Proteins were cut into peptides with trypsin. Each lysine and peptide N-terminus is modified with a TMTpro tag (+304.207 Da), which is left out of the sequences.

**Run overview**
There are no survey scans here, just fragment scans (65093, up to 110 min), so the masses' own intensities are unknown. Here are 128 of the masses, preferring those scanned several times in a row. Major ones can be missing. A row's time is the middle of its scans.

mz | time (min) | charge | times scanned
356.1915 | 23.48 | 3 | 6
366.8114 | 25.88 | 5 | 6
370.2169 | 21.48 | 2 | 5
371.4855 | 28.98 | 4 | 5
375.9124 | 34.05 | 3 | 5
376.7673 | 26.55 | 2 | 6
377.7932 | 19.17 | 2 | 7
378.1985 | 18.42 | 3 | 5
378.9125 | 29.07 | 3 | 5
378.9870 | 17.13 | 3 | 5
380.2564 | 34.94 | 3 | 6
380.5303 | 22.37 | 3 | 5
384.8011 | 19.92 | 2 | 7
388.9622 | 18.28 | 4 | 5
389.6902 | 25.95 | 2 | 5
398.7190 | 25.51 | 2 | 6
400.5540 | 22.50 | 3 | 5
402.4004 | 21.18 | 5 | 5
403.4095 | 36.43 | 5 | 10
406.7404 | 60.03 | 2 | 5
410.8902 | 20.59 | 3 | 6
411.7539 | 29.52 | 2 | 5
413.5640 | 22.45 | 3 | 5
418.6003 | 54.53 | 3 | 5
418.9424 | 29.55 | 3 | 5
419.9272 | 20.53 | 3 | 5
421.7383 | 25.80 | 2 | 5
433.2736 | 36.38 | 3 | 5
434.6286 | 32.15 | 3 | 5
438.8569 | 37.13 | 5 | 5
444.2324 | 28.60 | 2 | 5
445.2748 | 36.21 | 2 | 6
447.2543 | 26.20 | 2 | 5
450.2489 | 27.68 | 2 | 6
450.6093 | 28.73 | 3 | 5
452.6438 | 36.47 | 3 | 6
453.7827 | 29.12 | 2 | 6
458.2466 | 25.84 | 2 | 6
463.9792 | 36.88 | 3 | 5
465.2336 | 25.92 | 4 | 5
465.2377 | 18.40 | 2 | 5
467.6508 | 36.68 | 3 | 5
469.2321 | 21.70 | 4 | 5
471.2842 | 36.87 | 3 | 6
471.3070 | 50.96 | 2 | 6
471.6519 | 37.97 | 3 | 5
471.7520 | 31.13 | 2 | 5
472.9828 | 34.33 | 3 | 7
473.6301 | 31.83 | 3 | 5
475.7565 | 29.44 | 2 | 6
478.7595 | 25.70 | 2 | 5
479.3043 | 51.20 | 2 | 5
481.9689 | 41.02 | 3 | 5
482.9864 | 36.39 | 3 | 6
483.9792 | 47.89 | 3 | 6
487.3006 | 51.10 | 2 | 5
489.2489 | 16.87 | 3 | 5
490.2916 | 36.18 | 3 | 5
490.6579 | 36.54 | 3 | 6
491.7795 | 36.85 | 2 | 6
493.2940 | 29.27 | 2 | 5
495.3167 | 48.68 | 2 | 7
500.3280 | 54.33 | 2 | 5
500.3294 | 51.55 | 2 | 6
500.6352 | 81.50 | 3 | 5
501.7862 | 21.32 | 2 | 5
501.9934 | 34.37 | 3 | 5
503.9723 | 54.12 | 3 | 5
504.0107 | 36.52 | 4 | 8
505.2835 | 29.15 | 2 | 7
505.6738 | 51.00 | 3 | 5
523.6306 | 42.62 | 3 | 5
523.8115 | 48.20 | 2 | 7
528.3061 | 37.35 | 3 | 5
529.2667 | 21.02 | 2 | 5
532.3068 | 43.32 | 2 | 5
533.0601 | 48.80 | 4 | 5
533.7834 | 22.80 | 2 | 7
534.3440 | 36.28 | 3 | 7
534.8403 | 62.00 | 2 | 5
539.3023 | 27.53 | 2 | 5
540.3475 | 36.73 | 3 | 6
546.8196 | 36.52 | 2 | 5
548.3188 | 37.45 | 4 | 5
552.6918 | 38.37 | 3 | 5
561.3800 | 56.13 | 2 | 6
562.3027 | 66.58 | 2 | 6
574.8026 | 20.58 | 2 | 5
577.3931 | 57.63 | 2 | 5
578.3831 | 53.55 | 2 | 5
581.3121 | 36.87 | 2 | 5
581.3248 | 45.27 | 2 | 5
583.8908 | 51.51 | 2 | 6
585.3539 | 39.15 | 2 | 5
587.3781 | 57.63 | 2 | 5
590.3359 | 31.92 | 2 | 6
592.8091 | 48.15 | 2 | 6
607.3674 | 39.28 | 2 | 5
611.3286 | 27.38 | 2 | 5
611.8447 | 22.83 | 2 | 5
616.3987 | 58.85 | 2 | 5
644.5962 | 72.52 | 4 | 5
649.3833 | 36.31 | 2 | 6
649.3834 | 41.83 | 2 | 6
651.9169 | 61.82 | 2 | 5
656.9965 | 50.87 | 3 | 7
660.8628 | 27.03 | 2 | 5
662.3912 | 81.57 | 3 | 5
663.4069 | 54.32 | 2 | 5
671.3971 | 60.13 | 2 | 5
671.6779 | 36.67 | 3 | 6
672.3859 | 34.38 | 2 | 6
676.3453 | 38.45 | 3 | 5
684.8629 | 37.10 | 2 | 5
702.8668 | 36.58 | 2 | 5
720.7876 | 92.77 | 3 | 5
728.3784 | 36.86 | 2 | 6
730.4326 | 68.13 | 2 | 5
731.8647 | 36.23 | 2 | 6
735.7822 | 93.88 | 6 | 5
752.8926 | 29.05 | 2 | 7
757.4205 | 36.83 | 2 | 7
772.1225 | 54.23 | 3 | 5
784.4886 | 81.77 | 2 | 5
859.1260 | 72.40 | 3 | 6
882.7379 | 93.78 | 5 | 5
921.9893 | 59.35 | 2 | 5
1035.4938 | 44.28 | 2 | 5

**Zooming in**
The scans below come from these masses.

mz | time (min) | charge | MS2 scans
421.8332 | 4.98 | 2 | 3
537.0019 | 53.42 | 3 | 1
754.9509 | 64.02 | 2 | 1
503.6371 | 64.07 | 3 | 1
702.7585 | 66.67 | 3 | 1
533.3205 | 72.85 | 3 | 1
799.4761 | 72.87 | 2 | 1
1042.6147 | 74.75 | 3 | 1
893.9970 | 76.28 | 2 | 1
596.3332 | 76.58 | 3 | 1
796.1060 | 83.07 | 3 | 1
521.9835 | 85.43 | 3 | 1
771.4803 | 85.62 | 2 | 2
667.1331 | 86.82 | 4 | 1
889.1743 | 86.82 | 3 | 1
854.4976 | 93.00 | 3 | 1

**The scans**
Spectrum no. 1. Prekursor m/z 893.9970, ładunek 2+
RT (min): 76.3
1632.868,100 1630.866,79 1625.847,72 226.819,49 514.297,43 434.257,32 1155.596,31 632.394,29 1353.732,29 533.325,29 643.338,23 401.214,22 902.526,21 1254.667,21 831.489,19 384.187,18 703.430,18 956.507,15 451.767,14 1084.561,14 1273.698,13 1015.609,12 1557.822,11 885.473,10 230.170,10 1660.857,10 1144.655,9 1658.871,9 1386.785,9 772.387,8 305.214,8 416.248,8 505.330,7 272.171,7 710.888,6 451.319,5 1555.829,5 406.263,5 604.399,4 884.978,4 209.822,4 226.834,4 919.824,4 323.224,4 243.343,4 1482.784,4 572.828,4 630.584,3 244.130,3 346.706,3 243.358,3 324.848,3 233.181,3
Sequence: EVVAQAIEELPER (99%)
Peak annotations: 305.214: intact tag | 384.187: y3-NH3 | 401.214: y3 | 406.263: a1 | 434.257: b1 | 505.330: a2 | 514.297: y4 | 533.325: b2 | 604.399: a3 | 632.394: b3 | 643.338: y5 | 703.430: b4 | 772.387: y6 | 831.489: b5 | 885.473: y7 | 902.526: b6 | 956.507: y8 | 1015.609: b7 | 1084.561: y9 | 1144.655: b8 | 1155.596: y10 | 1254.667: y11 | 1273.698: b9 | 1353.732: y12 | 1386.785: b10

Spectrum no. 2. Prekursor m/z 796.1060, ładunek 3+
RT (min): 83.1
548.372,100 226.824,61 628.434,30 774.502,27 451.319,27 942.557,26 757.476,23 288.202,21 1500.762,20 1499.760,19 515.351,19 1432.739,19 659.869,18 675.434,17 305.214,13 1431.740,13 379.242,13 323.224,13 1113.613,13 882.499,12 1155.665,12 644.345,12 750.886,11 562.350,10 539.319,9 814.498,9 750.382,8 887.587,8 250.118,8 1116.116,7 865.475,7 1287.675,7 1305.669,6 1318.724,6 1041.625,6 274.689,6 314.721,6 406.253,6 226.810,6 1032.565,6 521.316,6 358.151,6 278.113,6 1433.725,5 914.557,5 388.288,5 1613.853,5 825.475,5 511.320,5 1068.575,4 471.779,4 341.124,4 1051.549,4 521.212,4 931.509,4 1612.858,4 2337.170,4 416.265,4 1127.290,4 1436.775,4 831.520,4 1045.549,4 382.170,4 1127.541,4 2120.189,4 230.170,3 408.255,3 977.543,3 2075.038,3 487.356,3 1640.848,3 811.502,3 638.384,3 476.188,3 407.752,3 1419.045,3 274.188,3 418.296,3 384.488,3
Sequence: PLLEGQVNYWGNYPK (99%)
Peak annotations: 274.689: y2^2 | 305.214: intact tag | 358.151: int. WGN | 451.319: y1 | 487.356: a2 | 515.351: b2 | 521.212: int. NYWG | 548.372: y2 | 628.434: b3 | 757.476: b4 | 814.498: b5 | 825.475: y4 | 865.475: y5-NH3 | 882.499: y5 | 914.557: a6 | 942.557: b6 | 1041.625: b7 | 1051.549: y6-NH3 | 1068.575: y6 | 1155.665: b8 | 1318.724: b9

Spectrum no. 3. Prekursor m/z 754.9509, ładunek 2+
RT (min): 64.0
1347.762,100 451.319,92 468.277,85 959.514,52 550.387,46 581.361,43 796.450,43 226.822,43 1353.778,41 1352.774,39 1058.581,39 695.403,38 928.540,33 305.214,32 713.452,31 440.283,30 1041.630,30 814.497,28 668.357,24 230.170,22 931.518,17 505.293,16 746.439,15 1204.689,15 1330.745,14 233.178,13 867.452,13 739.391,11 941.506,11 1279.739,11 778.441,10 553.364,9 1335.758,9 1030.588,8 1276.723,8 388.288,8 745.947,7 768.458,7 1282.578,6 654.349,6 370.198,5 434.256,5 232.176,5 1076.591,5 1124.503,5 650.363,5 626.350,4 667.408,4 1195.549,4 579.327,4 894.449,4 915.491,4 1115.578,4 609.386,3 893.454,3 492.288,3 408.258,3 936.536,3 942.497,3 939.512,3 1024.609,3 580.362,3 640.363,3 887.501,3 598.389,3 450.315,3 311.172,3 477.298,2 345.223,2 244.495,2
Sequence: YLNTYVK (99%)
Peak annotations: 305.214: intact tag | 440.283: a1 | 451.319: y1 | 468.277: b1 | 550.387: y2 | 553.364: a2 | 581.361: b2 | 667.408: a3 | 695.403: b3 | 713.452: y3 | 745.947: prec-H2O^2 | 746.439: prec-NH3^2 | 768.458: a4 | 778.441: b4-H2O | 796.450: b4 | 814.497: y4 | 928.540: y5 | 931.518: a5 | 941.506: b5-H2O | 959.514: b5 | 1030.588: a6 | 1041.630: y6 | 1058.581: b6
Likely also present: EAYAQLSADDENASFAVR, 3+, precursor 754.37. Ions: 345.223: y3 | 492.288: y4 | 505.293: b2 | 579.327: y5 | 650.363: y6 | 668.357: b3 | 739.391: b4 | 867.452: b5

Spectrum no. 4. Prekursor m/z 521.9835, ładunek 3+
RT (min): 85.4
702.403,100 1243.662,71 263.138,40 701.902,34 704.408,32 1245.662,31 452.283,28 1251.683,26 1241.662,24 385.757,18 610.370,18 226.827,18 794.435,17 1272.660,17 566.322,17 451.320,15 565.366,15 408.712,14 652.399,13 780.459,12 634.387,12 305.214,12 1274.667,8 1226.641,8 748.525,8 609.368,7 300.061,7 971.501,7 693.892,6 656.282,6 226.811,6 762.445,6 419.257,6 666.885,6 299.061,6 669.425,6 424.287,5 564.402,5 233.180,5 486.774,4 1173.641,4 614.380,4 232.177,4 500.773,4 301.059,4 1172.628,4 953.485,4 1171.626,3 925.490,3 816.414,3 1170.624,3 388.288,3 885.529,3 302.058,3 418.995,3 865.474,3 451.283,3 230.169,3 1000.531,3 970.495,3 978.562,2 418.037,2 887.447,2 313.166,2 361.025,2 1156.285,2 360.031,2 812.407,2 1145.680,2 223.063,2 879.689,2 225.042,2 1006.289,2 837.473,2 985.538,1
Sequence: NFIDAIIK, carrying a sodium ion in place of a proton (+21.982 Da) at an undetermined site (40%) or something else (60%)
Peak annotations: 305.214: intact tag | 419.257: b1 | 451.320: y1 | 564.402: y2 | 566.322: b2 | 748.525: y4 | 816.414: b4 | 885.529: y5 | 887.447: b5 | 1000.531: b6 | 1145.680: y7

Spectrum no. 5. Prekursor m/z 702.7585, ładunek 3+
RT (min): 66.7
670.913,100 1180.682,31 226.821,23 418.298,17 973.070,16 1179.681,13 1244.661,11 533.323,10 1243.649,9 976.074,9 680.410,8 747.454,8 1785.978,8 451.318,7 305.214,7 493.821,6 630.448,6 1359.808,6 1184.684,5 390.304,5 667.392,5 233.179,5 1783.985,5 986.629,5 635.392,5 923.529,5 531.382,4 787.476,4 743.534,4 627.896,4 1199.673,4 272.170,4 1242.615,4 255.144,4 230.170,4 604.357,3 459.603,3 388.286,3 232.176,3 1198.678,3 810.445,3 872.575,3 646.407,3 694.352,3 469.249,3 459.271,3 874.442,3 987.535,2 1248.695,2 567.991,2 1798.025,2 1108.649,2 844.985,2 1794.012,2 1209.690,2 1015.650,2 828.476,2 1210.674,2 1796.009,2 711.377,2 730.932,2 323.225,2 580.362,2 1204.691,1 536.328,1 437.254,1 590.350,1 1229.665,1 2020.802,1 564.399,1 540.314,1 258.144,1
Sequence: LDLTPYKSEK (99%)
Peak annotations: 305.214: intact tag | 390.304: a1 | 418.298: b1 | 451.318: y1 | 533.323: b2 | 580.362: y2 | 646.407: b3 | 667.392: y3 | 680.410: y6^2 | 730.932: y7^2 | 747.454: b4 | 787.476: y8^2 | 828.476: b9^2 | 844.985: y9^2 | 1359.808: y6
Likely also present: LIVIEM(+15.99)NPR, 2+, precursor 702.91. Ions: 272.170: y2 | 531.382: b2 | 630.448: b3 | 743.534: b4 | 872.575: b5 | 874.442: y7

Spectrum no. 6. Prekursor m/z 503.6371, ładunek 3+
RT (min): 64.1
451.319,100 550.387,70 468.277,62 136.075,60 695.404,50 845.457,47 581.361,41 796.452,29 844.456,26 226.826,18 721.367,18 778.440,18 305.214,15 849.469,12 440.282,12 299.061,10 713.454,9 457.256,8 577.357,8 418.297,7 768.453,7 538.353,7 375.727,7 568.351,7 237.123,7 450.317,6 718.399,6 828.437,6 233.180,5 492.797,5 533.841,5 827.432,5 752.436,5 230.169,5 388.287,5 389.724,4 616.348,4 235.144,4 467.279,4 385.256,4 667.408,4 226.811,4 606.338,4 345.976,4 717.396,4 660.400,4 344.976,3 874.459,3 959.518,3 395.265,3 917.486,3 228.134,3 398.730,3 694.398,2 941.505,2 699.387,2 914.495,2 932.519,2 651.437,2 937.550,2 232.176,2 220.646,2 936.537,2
Same neutral mass as scan 3, at another charge and at about the same time. Recurring here: that scan's b1, b2, b3, b4, b5, y1, y2 and y3.
Sequence: YLNTYVK (99%)
Peak annotations: 136.075: immonium Y | 228.134: int. LN | 305.214: intact tag | 440.282: a1 | 451.319: y1 | 468.277: b1 | 550.387: y2 | 581.361: b2 | 667.408: a3 | 695.404: b3 | 713.454: y3 | 768.453: a4 | 778.440: b4-H2O | 796.452: b4 | 941.505: b5-H2O | 959.518: b5

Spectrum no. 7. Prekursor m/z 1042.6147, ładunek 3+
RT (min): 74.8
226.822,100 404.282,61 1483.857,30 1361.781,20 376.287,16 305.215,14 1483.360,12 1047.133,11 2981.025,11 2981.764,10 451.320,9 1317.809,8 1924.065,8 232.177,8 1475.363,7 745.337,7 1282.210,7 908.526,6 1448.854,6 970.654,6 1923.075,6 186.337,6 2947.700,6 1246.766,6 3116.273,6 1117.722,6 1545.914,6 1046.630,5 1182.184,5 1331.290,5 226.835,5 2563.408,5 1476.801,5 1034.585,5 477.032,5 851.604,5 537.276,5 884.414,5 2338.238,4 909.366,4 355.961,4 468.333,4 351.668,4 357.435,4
Sequence: VPYVGVDKDNLAEFSKK (99%)
Peak annotations: 305.215: intact tag | 376.287: a1 | 404.282: b1 | 451.320: y1 | 970.654: y3 | 1034.585: b7 | 1046.630: y10^2 | 1047.133: y10^2 M+1 | 1117.722: y4 | 1182.184: y13^2 | 1246.766: y5 | 1317.809: y6 | 1361.781: y16^2

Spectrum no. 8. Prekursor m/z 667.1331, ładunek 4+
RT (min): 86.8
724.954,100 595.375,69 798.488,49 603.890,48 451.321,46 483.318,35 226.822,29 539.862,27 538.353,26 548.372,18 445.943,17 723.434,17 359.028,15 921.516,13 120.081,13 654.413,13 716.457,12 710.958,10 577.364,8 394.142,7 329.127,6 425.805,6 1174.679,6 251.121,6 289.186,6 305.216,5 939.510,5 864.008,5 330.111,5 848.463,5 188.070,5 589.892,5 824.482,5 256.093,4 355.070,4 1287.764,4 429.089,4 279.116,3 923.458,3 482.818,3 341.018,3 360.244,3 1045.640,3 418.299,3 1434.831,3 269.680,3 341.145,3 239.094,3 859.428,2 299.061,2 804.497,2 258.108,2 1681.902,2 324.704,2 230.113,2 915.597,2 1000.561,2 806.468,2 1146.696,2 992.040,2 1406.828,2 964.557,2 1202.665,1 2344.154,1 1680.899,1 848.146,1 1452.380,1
Sequence: LKDLQEIFMDTGAGSK (99%)
Peak annotations: 120.081: immonium F | 230.113: int. TGA | 251.121: int. FM-CO | 258.108: int. QE | 269.680: y2^2 | 279.116: int. FM | 289.186: y3-H2O^2 | 305.216: intact tag | 324.704: y4-H2O^2 | 394.142: int. FMD | 418.299: b1 | 425.805: b2^2 | 451.321: y1 | 483.318: b3^2 | 538.353: y2 | 539.862: b4^2 | 577.364: y3-H2O | 595.375: y3 | 603.890: b5^2 | 723.434: y5 | 724.954: b7^2 | 798.488: b8^2 | 806.468: y6-H2O | 824.482: y6 | 864.008: b9^2 | 921.516: b10^2 | 939.510: y7 | 992.040: b12-NH3^2 | 1000.561: b12^2

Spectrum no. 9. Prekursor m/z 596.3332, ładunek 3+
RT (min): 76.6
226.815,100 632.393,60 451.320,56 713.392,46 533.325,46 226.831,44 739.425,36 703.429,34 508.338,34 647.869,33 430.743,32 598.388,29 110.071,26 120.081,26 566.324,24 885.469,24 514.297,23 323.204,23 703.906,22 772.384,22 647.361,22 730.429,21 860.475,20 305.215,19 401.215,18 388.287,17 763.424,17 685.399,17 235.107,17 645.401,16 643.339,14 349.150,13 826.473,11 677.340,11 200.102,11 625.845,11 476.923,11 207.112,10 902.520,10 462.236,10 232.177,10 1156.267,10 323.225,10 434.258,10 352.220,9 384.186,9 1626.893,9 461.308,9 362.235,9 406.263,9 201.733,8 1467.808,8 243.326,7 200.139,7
The same neutral mass as scan 1, at another charge and at about the same time. The peaks in common include scan 1's b3, b4, b6, y3, y4, y5, y6 and y7.
Sequence: EVVAQAIEELPER (99%)
Peak annotations: 305.215: intact tag | 384.186: y3-NH3 | 401.215: y3 | 406.263: a1 | 434.258: b1 | 514.297: y4 | 533.325: b2 | 632.393: b3 | 643.339: y5 | 703.429: b4 | 772.384: y6 | 885.469: y7 | 902.520: b6

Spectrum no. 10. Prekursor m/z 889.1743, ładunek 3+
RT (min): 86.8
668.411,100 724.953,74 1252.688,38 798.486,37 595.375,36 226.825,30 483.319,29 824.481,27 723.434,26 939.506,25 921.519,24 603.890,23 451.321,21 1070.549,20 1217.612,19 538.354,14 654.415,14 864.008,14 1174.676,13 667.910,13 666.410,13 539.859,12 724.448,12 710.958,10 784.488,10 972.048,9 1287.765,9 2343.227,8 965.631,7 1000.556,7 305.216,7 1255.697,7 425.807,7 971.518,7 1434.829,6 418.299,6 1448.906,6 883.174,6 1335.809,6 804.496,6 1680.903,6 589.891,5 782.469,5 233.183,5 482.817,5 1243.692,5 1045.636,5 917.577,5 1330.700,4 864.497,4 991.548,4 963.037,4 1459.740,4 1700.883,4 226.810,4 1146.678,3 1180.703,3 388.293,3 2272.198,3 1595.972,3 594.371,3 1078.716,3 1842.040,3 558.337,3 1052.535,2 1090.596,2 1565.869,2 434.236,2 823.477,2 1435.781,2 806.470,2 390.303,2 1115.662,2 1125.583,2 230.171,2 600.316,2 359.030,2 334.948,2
The same neutral mass as scan 8, in a different charge state and at about the same time. Shared peaks include that scan's b10^2, b12^2, y1, y2, y3, y5, y6 and y7.
Sequence: LKDLQEIFMDTGAGSK (99%)
Peak annotations: 305.216: intact tag | 390.303: a1 | 418.299: b1 | 425.807: b2^2 | 451.321: y1 | 483.319: b3^2 | 538.354: y2 | 539.859: b4^2 | 595.375: y3 | 603.890: b5^2 | 666.410: y4 | 668.411: b6^2 | 723.434: y5 | 724.953: b7^2 | 798.486: b8^2 | 806.470: y6-H2O | 824.481: y6 | 864.008: b9^2 | 883.174: prec-H2O^3 | 921.519: b10^2 | 939.506: y7 | 963.037: b11-H2O^2 | 965.631: b3 | 972.048: b11^2 | 991.548: b12-H2O^2 | 1000.556: b12^2 | 1052.535: y8-H2O | 1070.549: y8 | 1078.716: b4 | 1217.612: y9 | 1330.700: y10 | 1335.809: b6 | 1448.906: b7 | 1459.740: y11 | 1595.972: b8 | 1700.883: y13 | 1842.040: b10

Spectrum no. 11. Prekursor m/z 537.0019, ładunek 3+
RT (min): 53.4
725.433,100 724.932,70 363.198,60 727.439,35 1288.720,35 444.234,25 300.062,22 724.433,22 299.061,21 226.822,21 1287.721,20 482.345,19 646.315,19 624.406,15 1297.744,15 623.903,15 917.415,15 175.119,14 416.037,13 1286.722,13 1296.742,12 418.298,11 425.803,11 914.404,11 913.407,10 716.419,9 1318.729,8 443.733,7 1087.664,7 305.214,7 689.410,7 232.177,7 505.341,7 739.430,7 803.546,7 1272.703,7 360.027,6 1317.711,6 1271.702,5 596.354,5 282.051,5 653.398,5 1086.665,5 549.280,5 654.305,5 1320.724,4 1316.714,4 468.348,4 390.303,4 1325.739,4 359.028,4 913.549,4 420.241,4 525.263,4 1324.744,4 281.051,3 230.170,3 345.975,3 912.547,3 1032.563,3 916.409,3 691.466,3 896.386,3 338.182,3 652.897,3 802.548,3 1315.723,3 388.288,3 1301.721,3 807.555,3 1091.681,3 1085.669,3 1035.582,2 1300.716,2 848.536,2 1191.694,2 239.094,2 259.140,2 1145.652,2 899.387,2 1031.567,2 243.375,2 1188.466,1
Sequence: IKLPADSTR (85%) or something else (15%)
Peak annotations: 175.119: y1 | 259.140: y2-NH3 | 305.214: intact tag | 363.198: y3 | 390.303: a1 | 418.298: b1 | 425.803: b2^2 | 482.345: b3^2 | 596.354: y8^2 | 623.903: b6^2 | 624.406: b6^2 M+1 | 646.315: y6 | 1191.694: y8

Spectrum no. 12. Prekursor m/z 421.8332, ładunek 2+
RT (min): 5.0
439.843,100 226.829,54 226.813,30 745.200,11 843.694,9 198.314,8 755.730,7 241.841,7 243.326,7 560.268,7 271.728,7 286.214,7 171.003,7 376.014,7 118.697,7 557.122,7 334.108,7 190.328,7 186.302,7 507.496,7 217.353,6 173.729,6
Sequence: unidentified

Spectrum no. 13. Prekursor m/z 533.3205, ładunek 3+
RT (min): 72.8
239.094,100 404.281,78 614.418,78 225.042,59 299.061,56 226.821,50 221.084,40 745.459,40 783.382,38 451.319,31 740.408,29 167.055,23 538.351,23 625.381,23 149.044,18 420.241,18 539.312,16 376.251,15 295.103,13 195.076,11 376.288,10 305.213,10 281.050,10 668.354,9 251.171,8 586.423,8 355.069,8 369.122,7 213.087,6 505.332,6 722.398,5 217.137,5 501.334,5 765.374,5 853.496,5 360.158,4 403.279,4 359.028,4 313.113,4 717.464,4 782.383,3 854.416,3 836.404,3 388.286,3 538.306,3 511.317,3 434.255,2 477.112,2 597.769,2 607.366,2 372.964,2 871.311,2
Sequence: VPIMIDSSK (99%)
Peak annotations: 305.213: intact tag | 360.158: int. MID | 376.288: a1 | 404.281: b1 | 451.319: y1 | 501.334: b2 | 538.351: y2 | 586.423: a3 | 607.366: y3-H2O | 614.418: b3 | 625.381: y3 | 717.464: a4 | 722.398: y4-H2O | 740.408: y4 | 745.459: b4 | 853.496: y5

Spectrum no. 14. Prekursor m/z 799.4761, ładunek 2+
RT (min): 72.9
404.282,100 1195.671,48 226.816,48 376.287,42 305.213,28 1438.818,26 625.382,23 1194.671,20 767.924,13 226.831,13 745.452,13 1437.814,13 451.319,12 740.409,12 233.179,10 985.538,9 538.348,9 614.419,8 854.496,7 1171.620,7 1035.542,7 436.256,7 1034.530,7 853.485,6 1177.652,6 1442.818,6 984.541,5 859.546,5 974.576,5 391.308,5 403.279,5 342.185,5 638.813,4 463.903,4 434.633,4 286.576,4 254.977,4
The same neutral mass as scan 13, at another charge and at about the same time. Recurring here: that scan's b1, b3, b4, y1, y2, y3, y4 and y5.
Sequence: VPIMIDSSK (99%)
Peak annotations: 305.213: intact tag | 342.185: int. PIM | 376.287: a1 | 404.282: b1 | 451.319: y1 | 538.348: y2 | 614.419: b3 | 625.382: y3 | 740.409: y4 | 745.452: b4 | 853.485: y5 | 984.541: y6 | 1177.652: y8-NH3 | 1194.671: y8

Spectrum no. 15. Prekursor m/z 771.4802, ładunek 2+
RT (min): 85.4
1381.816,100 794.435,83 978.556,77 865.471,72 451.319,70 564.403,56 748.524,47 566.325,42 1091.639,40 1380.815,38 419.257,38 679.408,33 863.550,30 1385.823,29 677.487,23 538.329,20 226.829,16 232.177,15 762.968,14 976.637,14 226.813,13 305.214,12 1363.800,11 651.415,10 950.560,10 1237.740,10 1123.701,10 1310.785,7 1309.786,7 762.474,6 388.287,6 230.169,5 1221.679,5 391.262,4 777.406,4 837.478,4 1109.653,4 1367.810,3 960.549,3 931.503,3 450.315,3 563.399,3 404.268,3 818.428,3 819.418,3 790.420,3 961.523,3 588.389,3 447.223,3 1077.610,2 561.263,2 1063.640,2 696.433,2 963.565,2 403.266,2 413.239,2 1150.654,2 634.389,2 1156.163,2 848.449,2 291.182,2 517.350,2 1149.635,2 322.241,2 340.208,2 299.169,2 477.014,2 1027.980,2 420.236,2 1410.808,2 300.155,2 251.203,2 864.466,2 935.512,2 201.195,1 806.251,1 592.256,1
Sequence: NFIDAIIK (99%)
Peak annotations: 300.155: int. IDA | 305.214: intact tag | 391.262: a1 | 413.239: int. IDAI | 419.257: b1 | 447.223: int. FIDA | 451.319: y1 | 538.329: a2 | 564.403: y2 | 566.325: b2 | 651.415: a3 | 677.487: y3 | 679.408: b3 | 748.524: y4 | 762.474: prec-H2O^2 | 762.968: prec-NH3^2 | 777.406: b4-NH3 | 794.435: b4 | 837.478: a5 | 848.449: b5-NH3 | 863.550: y5 | 865.471: b5 | 950.560: a6 | 960.549: b6-H2O | 961.523: b6-NH3 | 976.637: y6 | 978.556: b6 | 1063.640: a7 | 1091.639: b7 | 1123.701: y7

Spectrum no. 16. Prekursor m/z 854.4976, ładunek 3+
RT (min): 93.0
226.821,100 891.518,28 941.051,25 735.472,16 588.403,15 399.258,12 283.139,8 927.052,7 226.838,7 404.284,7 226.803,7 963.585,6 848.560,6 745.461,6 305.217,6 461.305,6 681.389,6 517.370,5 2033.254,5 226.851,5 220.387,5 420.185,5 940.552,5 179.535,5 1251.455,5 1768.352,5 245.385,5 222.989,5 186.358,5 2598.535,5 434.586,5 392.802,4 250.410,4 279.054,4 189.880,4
Sequence: VLAFLDAEDAKVPANPGIL (99%)
Peak annotations: 283.139: int. PAN | 305.217: intact tag | 399.258: y4 | 404.284: b1 | 517.370: b2 | 588.403: b3 | 681.389: y7 | 735.472: b4 | 848.560: b5 | 891.518: b11^2 | 941.051: b12^2 | 963.585: b6

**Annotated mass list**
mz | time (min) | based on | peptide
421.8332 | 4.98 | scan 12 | unknown
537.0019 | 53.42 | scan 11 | IKLPADSTR
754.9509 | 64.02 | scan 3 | YLNTYVK
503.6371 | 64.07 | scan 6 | YLNTYVK
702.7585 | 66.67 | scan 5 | LDLTPYKSEK
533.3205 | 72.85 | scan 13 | VPIMIDSSK
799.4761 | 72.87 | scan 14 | VPIMIDSSK
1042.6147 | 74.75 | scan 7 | VPYVGVDKDNLAEFSKK
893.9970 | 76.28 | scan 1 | EVVAQAIEELPER
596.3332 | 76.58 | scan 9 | EVVAQAIEELPER
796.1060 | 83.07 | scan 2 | PLLEGQVNYWGNYPK
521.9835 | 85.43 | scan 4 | NFIDAIIK with a sodium ion in place of a proton (+21.982 Da) (unlocalised) (only a guess)
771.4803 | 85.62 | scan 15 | NFIDAIIK
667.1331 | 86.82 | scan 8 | LKDLQEIFMDTGAGSK
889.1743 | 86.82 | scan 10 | LKDLQEIFMDTGAGSK
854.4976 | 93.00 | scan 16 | VLAFLDAEDAKVPANPGIL